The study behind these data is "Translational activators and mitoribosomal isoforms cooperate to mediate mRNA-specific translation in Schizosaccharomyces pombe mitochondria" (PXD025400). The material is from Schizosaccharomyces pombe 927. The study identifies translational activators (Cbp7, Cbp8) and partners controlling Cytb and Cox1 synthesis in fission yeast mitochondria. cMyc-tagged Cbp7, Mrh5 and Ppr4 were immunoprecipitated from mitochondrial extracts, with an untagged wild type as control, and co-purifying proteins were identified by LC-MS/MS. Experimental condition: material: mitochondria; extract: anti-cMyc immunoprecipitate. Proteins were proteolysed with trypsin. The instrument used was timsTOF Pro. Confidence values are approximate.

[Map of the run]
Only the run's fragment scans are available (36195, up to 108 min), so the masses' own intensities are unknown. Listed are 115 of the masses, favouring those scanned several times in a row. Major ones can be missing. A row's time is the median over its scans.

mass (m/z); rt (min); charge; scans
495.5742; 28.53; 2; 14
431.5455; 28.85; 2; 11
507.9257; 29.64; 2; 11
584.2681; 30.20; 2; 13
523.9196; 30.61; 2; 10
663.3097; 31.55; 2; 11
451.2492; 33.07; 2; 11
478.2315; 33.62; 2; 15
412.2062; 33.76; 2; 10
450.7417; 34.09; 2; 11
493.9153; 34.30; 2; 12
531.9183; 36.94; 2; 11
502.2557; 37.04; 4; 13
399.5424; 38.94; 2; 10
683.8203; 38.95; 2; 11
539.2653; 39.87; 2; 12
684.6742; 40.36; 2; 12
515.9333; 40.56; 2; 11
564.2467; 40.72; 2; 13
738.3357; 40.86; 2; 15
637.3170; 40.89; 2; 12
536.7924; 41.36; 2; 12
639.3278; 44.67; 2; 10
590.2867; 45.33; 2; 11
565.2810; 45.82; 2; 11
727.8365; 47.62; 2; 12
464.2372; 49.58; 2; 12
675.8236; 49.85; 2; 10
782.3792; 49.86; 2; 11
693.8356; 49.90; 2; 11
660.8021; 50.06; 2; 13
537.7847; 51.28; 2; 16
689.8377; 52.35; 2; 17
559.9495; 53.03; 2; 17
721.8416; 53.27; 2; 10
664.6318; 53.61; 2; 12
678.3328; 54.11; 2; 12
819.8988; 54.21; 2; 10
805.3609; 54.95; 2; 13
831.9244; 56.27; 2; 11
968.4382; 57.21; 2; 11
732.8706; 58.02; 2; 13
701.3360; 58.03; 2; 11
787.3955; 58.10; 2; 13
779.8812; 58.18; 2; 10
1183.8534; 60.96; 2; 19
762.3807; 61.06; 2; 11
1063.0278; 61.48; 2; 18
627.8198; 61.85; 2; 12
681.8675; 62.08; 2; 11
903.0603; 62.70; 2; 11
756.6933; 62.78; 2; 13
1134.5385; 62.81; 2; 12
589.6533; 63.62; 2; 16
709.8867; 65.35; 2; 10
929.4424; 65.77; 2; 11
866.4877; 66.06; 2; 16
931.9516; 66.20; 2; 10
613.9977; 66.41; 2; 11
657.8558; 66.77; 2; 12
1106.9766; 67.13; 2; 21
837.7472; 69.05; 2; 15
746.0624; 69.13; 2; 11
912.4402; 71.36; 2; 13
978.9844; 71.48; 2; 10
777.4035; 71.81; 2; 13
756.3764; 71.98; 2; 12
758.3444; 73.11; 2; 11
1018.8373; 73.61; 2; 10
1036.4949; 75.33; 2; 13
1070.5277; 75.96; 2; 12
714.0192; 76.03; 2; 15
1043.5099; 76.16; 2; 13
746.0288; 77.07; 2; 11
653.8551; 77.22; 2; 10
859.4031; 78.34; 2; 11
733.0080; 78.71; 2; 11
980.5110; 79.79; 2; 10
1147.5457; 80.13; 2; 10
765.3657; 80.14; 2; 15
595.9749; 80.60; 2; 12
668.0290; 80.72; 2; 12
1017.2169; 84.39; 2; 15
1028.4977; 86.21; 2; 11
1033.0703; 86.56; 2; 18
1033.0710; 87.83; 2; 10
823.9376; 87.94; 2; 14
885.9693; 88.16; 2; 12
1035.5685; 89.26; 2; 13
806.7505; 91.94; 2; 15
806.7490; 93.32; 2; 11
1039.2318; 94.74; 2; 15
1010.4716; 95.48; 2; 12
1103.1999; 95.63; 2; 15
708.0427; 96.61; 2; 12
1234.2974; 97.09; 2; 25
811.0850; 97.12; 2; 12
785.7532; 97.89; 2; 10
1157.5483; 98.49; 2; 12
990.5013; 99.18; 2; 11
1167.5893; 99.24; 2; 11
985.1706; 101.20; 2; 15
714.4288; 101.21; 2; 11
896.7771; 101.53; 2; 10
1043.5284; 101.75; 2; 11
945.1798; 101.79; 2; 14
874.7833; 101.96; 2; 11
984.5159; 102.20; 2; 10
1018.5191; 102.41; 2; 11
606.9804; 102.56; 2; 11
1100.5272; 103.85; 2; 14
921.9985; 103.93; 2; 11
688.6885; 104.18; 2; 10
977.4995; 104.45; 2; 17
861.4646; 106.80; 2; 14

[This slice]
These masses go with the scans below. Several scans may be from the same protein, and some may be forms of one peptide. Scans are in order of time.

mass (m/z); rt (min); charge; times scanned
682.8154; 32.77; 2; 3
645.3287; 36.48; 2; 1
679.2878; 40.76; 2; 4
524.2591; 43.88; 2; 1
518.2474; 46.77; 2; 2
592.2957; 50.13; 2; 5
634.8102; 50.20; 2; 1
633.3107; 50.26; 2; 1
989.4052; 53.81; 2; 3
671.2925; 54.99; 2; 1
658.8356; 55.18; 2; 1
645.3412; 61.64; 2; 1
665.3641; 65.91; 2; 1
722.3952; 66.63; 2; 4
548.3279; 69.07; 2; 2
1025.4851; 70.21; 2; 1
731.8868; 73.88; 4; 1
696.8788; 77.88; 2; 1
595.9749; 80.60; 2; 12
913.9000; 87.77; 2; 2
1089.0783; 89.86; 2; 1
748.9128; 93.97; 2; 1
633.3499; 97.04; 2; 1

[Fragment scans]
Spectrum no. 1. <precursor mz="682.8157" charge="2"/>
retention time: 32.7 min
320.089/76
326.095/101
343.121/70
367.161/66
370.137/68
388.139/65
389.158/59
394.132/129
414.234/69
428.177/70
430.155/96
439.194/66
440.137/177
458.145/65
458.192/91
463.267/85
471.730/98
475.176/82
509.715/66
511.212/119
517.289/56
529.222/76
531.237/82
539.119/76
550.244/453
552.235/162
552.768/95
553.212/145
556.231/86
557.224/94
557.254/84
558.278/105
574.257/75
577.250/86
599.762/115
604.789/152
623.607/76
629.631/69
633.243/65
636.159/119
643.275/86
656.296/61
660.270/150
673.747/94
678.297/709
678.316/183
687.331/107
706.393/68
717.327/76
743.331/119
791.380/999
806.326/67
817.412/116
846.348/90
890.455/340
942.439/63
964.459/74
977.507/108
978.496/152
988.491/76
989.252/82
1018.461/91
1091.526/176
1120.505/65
Fragment matches:
  550.244 y4
  678.297 y5
  791.380 y6
  890.455 y7
  1091.526 y9
  388.139 b4
  475.176 b5
  574.257 b6
  687.331 b7
  370.137 b4-H2O
  458.145 b5-NH3
  556.231 b6-H2O
  557.224 b6-NH3
  414.234 internal NSVI
Likeliest peptide: SGENSVIQSC[+57.0215]QR (prob. 99%)

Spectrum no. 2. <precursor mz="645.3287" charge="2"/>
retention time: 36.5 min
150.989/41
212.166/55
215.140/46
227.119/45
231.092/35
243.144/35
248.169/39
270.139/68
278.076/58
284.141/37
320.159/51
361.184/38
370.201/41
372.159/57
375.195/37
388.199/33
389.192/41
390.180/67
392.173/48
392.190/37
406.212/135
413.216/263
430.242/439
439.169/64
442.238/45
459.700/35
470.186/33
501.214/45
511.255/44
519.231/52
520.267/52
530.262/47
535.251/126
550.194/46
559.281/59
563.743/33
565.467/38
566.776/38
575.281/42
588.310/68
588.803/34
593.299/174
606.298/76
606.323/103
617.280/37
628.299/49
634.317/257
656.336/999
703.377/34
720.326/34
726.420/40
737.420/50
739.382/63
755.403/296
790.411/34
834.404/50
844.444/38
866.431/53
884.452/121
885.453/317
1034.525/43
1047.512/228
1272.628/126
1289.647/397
Fragment matches:
  430.242 y4
  559.281 y5
  656.336 y6
  755.403 y7
  884.452 y8
  1047.512 y9
  588.310 y10²⁺
  243.144 b2
  406.212 b3
  535.251 b4
  634.317 b5
  413.216 y4-NH3
  320.159 y6-NH3²⁺
  866.431 y8-H2O
  388.199 b3-H2O
  606.323 a5
  1289.647 precursor
Likeliest peptide: NKYEVPEPGTR (prob. 99%)

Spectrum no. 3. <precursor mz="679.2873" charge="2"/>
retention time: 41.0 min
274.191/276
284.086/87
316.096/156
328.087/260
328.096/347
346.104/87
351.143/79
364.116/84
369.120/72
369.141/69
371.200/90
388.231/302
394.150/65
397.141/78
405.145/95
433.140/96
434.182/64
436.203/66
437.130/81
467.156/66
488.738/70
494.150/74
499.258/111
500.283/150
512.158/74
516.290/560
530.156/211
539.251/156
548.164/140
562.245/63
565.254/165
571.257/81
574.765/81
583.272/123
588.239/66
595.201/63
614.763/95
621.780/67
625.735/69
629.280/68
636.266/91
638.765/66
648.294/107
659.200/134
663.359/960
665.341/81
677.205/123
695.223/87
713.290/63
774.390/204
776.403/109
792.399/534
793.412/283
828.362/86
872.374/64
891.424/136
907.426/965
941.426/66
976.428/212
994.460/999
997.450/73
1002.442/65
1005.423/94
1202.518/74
Fragment matches:
  274.191 y2
  388.231 y3
  516.290 y4
  663.359 y5
  792.399 y6
  907.426 y7
  994.460 y8
  571.257 y9²⁺
  614.763 y10²⁺
  364.116 b3
  695.223 b6
  371.200 y3-NH3
  499.258 y4-NH3
  774.390 y6-H2O
  539.251 y9-CH4SO²⁺
  562.245 y9-H2O²⁺
  346.104 b3-H2O
  433.140 b4-H2O
  548.164 b5-H2O
  677.205 b6-H2O
Likeliest peptide: ESM[+15.9949]SDEFQNVR (prob. 99%)

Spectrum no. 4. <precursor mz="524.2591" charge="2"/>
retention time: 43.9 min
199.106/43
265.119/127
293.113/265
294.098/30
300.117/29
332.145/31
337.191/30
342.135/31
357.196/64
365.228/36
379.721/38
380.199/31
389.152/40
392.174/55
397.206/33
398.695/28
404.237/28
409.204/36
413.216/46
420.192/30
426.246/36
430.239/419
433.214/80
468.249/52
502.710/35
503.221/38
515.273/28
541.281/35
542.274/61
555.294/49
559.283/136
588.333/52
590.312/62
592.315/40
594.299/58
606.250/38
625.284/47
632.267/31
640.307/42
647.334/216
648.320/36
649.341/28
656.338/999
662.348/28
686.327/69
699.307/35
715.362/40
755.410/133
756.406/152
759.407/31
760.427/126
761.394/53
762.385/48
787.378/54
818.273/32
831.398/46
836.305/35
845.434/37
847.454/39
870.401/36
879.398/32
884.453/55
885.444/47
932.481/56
Relative to scan 2, this peptide measures about 242.14 Da lighter. The peaks in common include scan 2's y4, y5, y6, y7 and y8. Moved by the same mass: scan 2's b4 to 293.113 (b2 here).
Fragment matches:
  430.239 y4
  559.283 y5
  656.338 y6
  755.410 y7
  884.453 y8
  293.113 b2
  413.216 y4-NH3
  541.281 y5-H2O
  265.119 a2
Likeliest peptide: YEVPEPGTR (prob. 99%)

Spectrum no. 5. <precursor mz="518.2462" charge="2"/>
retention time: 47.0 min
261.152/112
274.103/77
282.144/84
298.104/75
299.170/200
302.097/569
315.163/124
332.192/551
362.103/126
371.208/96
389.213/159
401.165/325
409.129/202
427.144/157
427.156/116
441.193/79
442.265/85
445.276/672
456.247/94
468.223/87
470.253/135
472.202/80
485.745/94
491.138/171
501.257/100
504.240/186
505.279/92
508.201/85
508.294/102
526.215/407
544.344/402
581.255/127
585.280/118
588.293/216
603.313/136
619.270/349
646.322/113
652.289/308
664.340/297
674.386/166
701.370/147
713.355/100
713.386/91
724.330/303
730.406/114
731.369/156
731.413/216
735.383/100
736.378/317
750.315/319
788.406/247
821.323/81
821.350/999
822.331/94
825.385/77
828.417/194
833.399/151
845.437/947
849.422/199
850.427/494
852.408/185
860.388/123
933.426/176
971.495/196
Fragment matches:
  389.213 y3
  504.240 y4
  619.270 y5
  750.315 y6
  821.350 y7
  371.208 y3-H2O
Likeliest peptide: TLAMDDVDR (prob. 90%)

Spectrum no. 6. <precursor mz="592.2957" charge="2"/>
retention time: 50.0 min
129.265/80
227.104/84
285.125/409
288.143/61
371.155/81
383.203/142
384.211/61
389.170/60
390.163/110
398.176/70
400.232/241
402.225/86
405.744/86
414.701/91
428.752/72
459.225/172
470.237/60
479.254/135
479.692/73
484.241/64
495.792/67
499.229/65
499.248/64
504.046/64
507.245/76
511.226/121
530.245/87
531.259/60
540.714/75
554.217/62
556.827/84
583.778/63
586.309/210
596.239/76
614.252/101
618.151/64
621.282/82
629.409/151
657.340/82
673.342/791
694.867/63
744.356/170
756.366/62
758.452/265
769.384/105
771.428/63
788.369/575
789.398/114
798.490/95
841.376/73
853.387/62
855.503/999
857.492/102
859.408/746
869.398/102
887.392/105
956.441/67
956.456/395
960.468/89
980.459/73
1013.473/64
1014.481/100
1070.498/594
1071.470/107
Fragment matches:
  400.232 y3
  586.309 y4
  673.342 y5
  788.369 y6
  859.408 y7
  956.456 y8
  1013.473 y9
  507.245 y9²⁺
  1070.498 y10
  383.203 y3-NH3
  583.778 precursor-NH3²⁺
  371.155 internal PADS
  499.229 internal SWPQ
Likeliest peptide: IGGPADSWPQR (prob. 99%)

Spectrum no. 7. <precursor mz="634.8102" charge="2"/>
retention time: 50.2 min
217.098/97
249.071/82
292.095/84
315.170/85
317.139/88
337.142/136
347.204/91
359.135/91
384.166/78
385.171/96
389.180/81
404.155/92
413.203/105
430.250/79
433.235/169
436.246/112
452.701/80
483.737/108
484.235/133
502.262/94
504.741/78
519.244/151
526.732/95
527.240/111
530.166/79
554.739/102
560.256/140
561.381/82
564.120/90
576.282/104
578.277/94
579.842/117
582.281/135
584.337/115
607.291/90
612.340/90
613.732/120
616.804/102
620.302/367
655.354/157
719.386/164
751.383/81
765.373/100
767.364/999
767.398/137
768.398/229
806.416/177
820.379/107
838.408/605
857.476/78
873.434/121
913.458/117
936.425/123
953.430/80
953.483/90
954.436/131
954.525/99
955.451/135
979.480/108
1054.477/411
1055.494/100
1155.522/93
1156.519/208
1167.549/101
Fragment matches:
  519.244 y5
  620.302 y6
  767.364 y7
  838.408 y8
  953.430 y9
  1054.477 y10
  1155.522 y11
  578.277 y11²⁺
  820.379 y8-H2O
  413.203 b4-H2O
  484.235 b5-H2O
Likeliest peptide: ITTDAFTSAGER (prob. 99%)

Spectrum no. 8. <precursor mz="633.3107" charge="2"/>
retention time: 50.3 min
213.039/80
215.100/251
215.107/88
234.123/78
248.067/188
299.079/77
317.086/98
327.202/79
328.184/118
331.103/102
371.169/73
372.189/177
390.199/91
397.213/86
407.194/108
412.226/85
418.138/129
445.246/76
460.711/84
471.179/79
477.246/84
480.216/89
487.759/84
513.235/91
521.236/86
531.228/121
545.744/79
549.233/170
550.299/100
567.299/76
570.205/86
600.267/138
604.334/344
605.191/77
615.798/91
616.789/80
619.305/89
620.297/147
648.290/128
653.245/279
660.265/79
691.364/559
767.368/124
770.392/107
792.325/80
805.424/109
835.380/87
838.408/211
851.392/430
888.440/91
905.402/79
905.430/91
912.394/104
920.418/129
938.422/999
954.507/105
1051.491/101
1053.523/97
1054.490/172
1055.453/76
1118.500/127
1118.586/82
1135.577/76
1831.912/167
Fragment matches:
  390.199 y3
  604.334 y5
  691.364 y6
  851.392 y7
  938.422 y8
  1051.491 y9
  215.100 b2
  328.184 b3
  372.189 y3-H2O
  920.418 y8-H2O
  460.711 y8-H2O²⁺
  397.213 b4-H2O
Likeliest peptide: DVISC[+57.0215]STIENK (prob. 99%)

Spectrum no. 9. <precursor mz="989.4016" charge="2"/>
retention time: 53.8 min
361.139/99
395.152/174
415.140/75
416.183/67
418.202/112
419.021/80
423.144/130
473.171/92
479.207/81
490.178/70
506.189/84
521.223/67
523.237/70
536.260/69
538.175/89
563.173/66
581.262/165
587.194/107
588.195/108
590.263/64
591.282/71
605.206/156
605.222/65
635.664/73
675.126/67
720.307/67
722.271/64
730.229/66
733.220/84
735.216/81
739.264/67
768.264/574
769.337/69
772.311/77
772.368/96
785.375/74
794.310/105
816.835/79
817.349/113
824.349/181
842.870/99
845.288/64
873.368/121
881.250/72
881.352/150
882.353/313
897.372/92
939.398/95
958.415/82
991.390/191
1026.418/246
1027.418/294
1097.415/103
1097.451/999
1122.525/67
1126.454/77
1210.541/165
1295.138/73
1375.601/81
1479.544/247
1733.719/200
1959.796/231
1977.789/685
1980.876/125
Fragment matches:
  418.202 y3
  581.262 y4
  824.349 y6
  939.398 y7
  1026.418 y8
  1097.451 y9
  1210.541 y10
  816.835 y14²⁺
  1733.719 y15
  490.178 b5
  605.206 b6
  768.264 b7
  881.352 b8
  415.140 b4-H2O
  587.194 b6-H2O
  1977.789 precursor
  1027.418 y8 M+1
Likeliest peptide: DETSGDYIASDQDYDQR (prob. 99%)

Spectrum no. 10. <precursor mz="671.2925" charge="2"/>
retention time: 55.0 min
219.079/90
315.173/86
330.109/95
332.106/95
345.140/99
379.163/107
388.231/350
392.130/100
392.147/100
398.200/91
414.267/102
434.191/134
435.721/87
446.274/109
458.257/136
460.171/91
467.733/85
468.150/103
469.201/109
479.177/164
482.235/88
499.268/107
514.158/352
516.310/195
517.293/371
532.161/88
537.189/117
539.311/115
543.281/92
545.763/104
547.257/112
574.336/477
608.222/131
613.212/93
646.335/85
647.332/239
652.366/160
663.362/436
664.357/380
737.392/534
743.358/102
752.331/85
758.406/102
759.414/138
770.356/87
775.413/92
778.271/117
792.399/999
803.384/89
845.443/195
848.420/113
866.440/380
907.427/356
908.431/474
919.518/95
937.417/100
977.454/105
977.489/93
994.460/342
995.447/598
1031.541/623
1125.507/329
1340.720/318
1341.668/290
Relative to scan 3, the neutral mass is about 15.99 Da lighter. Shared peaks include that scan's y3, y5, y6, y7 and y8.
Fragment matches:
  388.231 y3
  663.362 y5
  792.399 y6
  907.427 y7
  994.460 y8
  1125.507 y9
  499.268 y4-NH3
  646.335 y5-NH3
  330.109 b3-H2O
  332.106 internal SDE
  392.147 internal DEF
  479.177 internal SDEF
Likeliest peptide: ESMSDEFQNVR (prob. 99%)

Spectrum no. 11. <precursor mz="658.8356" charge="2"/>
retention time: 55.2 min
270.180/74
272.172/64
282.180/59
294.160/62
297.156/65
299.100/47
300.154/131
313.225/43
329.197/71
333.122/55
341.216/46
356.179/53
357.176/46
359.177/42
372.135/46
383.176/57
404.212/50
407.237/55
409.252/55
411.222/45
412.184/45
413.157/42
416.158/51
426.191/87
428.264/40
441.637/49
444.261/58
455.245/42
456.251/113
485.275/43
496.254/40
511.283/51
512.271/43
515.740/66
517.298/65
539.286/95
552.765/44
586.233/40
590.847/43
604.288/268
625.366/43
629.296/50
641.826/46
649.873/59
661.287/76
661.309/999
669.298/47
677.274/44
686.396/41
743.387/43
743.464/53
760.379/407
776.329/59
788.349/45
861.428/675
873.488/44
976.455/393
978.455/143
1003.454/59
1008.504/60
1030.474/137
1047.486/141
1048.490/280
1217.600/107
Fragment matches:
  272.172 y2
  444.261 y4
  604.288 y5
  661.309 y6
  760.379 y7
  861.428 y8
  976.455 y9
  1047.486 y10
  1217.600 y12
  270.180 b3
  341.216 b4
  456.251 b5
  1030.474 y10-NH3
  515.740 y10-NH3²⁺
  539.286 b6-H2O
  313.225 a4
  300.154 internal IAD
  333.122 internal C[+57.0215]AT
  357.176 internal GIAD
Likeliest peptide: VGIADTVGC[+57.0215]ATPR (prob. 99%)

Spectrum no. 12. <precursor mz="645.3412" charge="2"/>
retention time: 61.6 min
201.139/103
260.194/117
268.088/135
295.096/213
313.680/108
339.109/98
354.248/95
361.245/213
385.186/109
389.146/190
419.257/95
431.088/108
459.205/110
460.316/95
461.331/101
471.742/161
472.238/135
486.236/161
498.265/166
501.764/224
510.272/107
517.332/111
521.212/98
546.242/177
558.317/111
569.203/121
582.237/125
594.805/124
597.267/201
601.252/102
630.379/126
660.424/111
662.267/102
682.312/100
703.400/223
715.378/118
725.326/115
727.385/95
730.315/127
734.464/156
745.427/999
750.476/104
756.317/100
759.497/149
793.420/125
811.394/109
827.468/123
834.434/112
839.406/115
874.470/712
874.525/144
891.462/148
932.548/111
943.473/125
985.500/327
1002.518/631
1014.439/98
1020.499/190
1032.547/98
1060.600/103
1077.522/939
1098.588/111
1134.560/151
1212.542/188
Fragment matches:
  260.194 y2
  517.332 y5
  703.400 y7
  834.434 y8
  891.462 y9
  1020.499 y10
  1077.522 y11
Likeliest peptide: IVGEGMADVSAIK (prob. 99%)

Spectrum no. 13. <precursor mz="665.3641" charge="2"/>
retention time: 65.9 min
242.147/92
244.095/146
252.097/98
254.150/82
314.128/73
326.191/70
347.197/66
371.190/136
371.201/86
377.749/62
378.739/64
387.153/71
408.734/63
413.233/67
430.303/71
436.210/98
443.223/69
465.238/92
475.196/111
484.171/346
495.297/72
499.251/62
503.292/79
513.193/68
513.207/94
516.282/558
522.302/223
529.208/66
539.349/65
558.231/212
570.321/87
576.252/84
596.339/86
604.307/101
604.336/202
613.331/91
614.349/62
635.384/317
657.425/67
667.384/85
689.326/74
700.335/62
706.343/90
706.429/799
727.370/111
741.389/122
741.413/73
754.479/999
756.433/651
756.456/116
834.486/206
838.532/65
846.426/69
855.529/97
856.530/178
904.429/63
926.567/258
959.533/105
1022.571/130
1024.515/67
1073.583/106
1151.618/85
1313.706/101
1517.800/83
Fragment matches:
  430.303 y4
  657.425 y6
  754.479 y7
  377.749 y7²⁺
  855.529 y8
  926.567 y9
  475.196 b5
  576.252 b6
  558.231 b6-H2O
Likeliest peptide: GMTNATPNIGLIK (prob. 90%)

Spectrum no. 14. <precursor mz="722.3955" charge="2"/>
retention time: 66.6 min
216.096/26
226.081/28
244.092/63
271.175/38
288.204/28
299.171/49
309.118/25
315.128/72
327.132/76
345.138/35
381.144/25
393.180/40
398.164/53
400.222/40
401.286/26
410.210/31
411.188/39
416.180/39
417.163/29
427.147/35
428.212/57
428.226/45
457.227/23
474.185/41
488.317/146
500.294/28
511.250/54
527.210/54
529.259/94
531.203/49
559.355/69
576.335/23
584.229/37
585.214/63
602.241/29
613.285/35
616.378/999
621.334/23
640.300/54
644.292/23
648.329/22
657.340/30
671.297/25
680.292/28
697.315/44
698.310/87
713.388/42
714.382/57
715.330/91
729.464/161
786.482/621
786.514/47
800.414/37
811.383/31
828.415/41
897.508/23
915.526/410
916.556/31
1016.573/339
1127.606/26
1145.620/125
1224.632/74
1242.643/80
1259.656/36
Fragment matches:
  288.204 y2
  401.286 y3
  488.317 y4
  559.355 y5
  616.378 y6
  729.464 y7
  786.482 y8
  915.526 y9
  1016.573 y10
  1145.620 y11
  1259.656 y12
  299.171 b3
  428.212 b4
  529.259 b5
  715.330 b7
  828.415 b8
  897.508 y9-H2O
  1127.606 y11-H2O
  1242.643 y12-NH3
  621.334 y12-H2O²⁺
  657.340 y13-NH3²⁺
  411.188 b4-NH3
  511.250 b5-H2O
  640.300 b6-H2O
  697.315 b7-H2O
  811.383 b8-NH3
  271.175 a3
  800.414 a8
  713.388 precursor-H2O²⁺
  216.096 internal GAS
  226.081 internal NE-H2O
  244.092 internal NE
  315.128 internal ANE
  327.132 internal NET-H2O
  345.138 internal NET
  416.180 internal ANET
  417.163 internal ETEG
  474.185 internal NETE
Likeliest peptide: IANETEGIGASILR (prob. 99%)

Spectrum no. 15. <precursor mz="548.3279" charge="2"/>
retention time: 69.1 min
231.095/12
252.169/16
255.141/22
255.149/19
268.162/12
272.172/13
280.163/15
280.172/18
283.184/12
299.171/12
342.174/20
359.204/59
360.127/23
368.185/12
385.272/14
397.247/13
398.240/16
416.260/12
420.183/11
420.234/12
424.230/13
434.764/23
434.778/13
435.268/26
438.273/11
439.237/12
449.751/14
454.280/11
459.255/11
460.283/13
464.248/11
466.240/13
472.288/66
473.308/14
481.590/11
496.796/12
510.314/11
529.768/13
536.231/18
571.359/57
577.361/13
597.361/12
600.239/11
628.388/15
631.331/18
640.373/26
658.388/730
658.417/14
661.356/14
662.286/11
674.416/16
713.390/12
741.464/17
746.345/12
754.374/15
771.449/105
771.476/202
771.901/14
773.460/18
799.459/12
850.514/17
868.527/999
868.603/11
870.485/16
Fragment matches:
  272.172 y2
  359.204 y3
  472.288 y4
  571.359 y5
  658.388 y6
  771.476 y7
  868.527 y8
  434.764 y8²⁺
  438.273 b4
  255.149 y2-NH3
  342.174 y3-NH3
  454.280 y4-H2O
  640.373 y6-H2O
  850.514 y8-H2O
  397.247 internal PISV
  597.361 internal PISVLS
Likeliest peptide: NIPISVLSPR (prob. 99%)

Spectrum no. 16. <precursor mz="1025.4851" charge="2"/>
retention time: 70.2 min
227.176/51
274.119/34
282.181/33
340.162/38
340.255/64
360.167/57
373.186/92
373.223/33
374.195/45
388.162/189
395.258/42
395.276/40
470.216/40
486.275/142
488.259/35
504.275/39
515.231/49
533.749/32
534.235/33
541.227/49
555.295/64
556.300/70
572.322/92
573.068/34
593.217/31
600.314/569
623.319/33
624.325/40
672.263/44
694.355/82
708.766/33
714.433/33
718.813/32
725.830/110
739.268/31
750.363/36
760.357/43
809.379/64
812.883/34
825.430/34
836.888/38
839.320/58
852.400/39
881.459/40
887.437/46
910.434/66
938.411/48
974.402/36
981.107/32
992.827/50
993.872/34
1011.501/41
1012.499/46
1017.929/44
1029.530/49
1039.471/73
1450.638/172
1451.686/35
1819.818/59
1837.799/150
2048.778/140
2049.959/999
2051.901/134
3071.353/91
Fragment matches:
  623.319 y5
  694.355 y6
  809.379 y7
  910.434 y8
  1039.471 y9
  1450.638 y13
  725.830 y13²⁺
  1837.799 y16
  373.186 b3
  486.275 b4
  600.314 b5
  825.430 b7
  1011.501 b9
  1819.818 y16-H2O
  572.322 a5
  2049.959 precursor
  340.162 internal NPQ
  541.227 internal PQGEE
  1012.499 b9 M+1
Likeliest peptide: LVC[+57.0215]LNPQGEETDASFVDR (prob. 99%)

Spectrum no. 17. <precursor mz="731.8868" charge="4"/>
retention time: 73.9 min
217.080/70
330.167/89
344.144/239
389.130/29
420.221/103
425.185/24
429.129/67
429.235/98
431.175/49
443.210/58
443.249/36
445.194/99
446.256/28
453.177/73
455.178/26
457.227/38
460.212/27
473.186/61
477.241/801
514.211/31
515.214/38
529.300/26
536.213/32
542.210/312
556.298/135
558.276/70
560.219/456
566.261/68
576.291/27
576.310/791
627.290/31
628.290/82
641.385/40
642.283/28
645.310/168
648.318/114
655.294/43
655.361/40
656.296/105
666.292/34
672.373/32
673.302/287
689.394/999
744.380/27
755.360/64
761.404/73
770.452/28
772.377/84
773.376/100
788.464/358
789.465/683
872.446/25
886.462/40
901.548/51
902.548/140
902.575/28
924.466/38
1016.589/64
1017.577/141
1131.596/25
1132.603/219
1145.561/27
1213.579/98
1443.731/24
Fragment matches: none made
Likeliest peptide: none found
Seems to contain ions of: SEIDDIVLVGGSTR (2+, m/z 730.88): b2 217.080, b3 330.167, y4 420.221, b4 445.194, y5 477.241, b5 560.219, y6 576.310, b6 673.302, y7 689.394, b7 772.377, y8 788.464, y9 901.548, y11 1131.596

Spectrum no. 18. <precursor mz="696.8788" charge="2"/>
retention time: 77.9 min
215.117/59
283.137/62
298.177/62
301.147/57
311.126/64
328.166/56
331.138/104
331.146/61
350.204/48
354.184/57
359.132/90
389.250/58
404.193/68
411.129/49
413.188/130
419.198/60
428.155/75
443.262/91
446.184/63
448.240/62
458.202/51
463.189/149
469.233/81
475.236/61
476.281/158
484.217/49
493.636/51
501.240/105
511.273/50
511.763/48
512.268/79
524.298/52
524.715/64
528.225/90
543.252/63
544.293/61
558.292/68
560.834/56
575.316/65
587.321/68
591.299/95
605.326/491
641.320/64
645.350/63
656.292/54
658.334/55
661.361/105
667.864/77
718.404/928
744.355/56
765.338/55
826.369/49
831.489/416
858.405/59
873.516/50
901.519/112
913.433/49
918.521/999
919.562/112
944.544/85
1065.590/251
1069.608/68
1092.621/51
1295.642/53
Fragment matches:
  389.250 y3
  476.281 y4
  605.326 y5
  718.404 y6
  831.489 y7
  918.521 y8
  1065.590 y9
  328.166 b3
  475.236 b4
  587.321 y5-H2O
  524.298 y9-H2O²⁺
  458.202 b4-NH3
  463.189 internal NNFS
Likeliest peptide: VNNFSIIESTLR (prob. 99%)

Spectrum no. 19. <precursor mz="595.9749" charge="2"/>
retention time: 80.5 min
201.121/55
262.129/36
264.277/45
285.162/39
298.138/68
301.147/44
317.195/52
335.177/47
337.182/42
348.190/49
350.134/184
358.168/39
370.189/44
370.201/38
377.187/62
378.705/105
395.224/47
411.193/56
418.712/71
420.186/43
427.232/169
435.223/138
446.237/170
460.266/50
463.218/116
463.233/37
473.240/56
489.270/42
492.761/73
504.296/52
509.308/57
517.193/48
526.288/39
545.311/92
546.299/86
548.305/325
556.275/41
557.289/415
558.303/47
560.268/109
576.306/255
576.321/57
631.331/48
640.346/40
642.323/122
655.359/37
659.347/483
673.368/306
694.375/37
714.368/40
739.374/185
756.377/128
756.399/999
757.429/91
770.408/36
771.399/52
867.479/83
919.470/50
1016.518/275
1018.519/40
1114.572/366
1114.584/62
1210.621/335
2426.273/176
Fragment matches: none made
Likeliest peptide: not identified

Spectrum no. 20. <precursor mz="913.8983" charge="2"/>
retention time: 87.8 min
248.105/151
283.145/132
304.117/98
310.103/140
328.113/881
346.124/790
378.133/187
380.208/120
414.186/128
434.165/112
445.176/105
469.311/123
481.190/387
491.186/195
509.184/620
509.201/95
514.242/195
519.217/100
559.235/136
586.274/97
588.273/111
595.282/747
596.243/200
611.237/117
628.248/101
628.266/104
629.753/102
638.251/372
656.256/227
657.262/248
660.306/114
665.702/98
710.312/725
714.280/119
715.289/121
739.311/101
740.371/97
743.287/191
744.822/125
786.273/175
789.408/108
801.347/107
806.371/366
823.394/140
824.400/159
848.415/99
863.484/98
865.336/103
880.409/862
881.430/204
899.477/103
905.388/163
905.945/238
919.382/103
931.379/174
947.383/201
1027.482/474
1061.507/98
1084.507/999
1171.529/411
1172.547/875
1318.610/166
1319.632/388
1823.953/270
Fragment matches:
  595.282 y5
  710.312 y6
  823.394 y7
  880.409 y8
  1027.482 y9
  514.242 y9²⁺
  1084.507 y10
  1171.529 y11
  586.274 y11²⁺
  1318.610 y12
  346.124 b3
  509.184 b4
  656.256 b5
  743.287 b6
  947.383 b8
  806.371 y7-NH3
  328.113 b3-H2O
  491.186 b4-H2O
  638.251 b5-H2O
  481.190 a4
  715.289 a6
  919.382 a8
  905.388 precursor-NH3²⁺
Likeliest peptide: DTEYFSGFGIDSEGFR (prob. 99%)

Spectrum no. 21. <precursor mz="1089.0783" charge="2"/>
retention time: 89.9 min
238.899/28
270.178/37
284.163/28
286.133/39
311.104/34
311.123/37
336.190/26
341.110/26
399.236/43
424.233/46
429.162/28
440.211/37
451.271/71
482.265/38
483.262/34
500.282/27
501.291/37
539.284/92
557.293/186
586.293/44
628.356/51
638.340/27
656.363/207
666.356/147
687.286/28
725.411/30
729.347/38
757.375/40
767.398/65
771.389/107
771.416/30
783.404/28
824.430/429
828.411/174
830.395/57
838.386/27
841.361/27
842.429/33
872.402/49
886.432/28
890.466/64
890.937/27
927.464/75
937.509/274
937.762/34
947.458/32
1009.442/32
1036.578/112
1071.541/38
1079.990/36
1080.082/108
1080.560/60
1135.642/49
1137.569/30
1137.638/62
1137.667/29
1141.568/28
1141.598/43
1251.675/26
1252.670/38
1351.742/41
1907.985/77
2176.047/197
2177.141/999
Fragment matches:
  451.271 y3
  666.356 y5
  767.398 y6
  824.430 y7
  937.509 y8
  1036.578 y9
  1135.642 y10
  1907.985 y18
  270.178 b3
  557.293 b6
  656.363 b7
  771.389 b8
  828.411 b9
  927.464 b10
  1141.568 b12
  482.265 b5-H2O
  539.284 b6-H2O
  638.340 b7-H2O
  1080.082 precursor-H2O²⁺
  1080.560 precursor-NH3²⁺
  2177.141 precursor
Likeliest peptide: VAVETGVDGVDVVIGTSQYLR (prob. 99%)

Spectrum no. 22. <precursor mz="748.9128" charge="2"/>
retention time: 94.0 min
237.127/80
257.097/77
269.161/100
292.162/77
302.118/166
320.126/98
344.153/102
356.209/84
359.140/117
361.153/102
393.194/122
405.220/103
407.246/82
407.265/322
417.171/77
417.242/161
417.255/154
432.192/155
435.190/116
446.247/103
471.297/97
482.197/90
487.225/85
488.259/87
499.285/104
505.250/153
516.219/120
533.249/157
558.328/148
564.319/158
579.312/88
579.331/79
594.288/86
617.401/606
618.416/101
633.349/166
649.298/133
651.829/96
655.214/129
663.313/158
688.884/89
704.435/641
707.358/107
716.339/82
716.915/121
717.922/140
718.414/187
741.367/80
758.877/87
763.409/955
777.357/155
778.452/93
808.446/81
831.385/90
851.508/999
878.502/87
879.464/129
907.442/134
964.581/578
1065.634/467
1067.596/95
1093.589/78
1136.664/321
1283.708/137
Fragment matches:
  407.265 y3
  617.401 y5
  704.435 y6
  851.508 y7
  964.581 y8
  1065.634 y9
  1136.664 y10
  1283.708 y11
  361.153 b3
  432.192 b4
  417.255 y7-H2O²⁺
  633.349 y11-H2O²⁺
  516.219 b5-NH3
  716.915 precursor-CH4SO²⁺
  302.118 internal M[+15.9949]AT-H2O
  320.126 internal M[+15.9949]AT
  471.297 internal PLFI
Likeliest peptide: NVM[+15.9949]ATLFSPLFIK (prob. 99%)

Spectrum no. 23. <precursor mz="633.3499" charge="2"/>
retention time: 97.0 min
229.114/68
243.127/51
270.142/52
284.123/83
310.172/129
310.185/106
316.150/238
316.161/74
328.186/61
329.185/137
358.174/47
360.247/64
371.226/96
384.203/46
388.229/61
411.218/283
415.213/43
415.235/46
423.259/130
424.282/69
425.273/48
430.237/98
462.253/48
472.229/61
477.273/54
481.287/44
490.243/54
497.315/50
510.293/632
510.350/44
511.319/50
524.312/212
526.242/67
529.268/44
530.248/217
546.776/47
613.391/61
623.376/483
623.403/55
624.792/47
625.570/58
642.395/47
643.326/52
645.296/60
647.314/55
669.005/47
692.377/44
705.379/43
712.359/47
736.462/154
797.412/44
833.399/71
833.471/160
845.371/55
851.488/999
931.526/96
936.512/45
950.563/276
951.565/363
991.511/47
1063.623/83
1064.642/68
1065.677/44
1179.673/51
Fragment matches:
  310.172 y2
  423.259 y3
  510.293 y4
  623.376 y5
  736.462 y6
  851.488 y7
  950.563 y8
  1063.623 y9
  316.150 b3
  415.213 b4
  530.248 b5
  643.326 b6
  833.471 y7-H2O
  328.186 internal DLV
  477.273 internal LSLY
Likeliest peptide: SDLVDLLSLYK (prob. 99%)

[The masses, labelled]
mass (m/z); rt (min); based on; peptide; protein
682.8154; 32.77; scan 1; SGENSVIQSC[+57.0215]QR; vti1
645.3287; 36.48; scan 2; NKYEVPEPGTR; les1
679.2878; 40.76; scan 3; ESM[+15.9949]SDEFQNVR; SPAC17G8.08c
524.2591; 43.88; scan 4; YEVPEPGTR; les1
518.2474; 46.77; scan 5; TLAMDDVDR; lys4
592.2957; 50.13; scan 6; IGGPADSWPQR; les1
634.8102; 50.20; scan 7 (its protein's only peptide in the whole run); ITTDAFTSAGER; pam1 (rests on one peptide)
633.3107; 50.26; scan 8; DVISC[+57.0215]STIENK; SPAC3H1.10
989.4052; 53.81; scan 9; DETSGDYIASDQDYDQR; vti1
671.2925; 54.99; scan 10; ESMSDEFQNVR; SPAC17G8.08c
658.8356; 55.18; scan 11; VGIADTVGC[+57.0215]ATPR; lys4
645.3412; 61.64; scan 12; IVGEGMADVSAIK; SPAC17G8.08c
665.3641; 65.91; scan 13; GMTNATPNIGLIK; SPAC3H1.10
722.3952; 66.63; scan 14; IANETEGIGASILR; vti1
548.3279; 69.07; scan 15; NIPISVLSPR; les1
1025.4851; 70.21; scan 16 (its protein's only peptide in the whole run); LVC[+57.0215]LNPQGEETDASFVDR; tfg3 (rests on one peptide)
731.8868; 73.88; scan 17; unknown; -
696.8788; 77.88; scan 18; VNNFSIIESTLR; lys4
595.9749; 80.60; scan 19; unknown; -
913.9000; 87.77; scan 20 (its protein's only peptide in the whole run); DTEYFSGFGIDSEGFR; SPBC1289.13c (rests on one peptide)
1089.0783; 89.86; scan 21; VAVETGVDGVDVVIGTSQYLR; lys4
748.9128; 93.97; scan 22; NVM[+15.9949]ATLFSPLFIK; SPAC17G8.08c
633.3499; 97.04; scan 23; SDLVDLLSLYK; lys4

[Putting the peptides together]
- Scans 1, 9 and 14: 3 peptides of Vesicle transport v-SNARE protein vti1 (vti1, P78768). These scans cover residues 25-36, 98-114 and 137-150 of its 214 residues.
- Scans 2, 4, 6 and 15: 4 peptides of Nuclear bridge Ish domain protein les1 (les1, O94559). These scans cover residues 63-73, 151-161 and 262-271 of its 431 residues.
- Scans 3, 10, 12 and 22: 3 peptides of GDT1-like protein C17G8.08c (SPAC17G8.08c, Q10320). These scans cover residues 22-34, 140-150 and 193-205 of its 287 residues.
- Scans 5, 11, 18, 21 and 23: 5 peptides of Homocitrate synthase, mitochondrial (lys4, Q9Y823). These scans cover residues 32-43, 113-133, 172-182, 192-204 and 389-397 of its 418 residues.
- Scans 8 and 13: 2 peptides of Glutathione gamma-glutamylcysteinyltransferase (SPAC3H1.10, Q10075). These scans cover residues 14-26 and 169-179 of its 414 residues.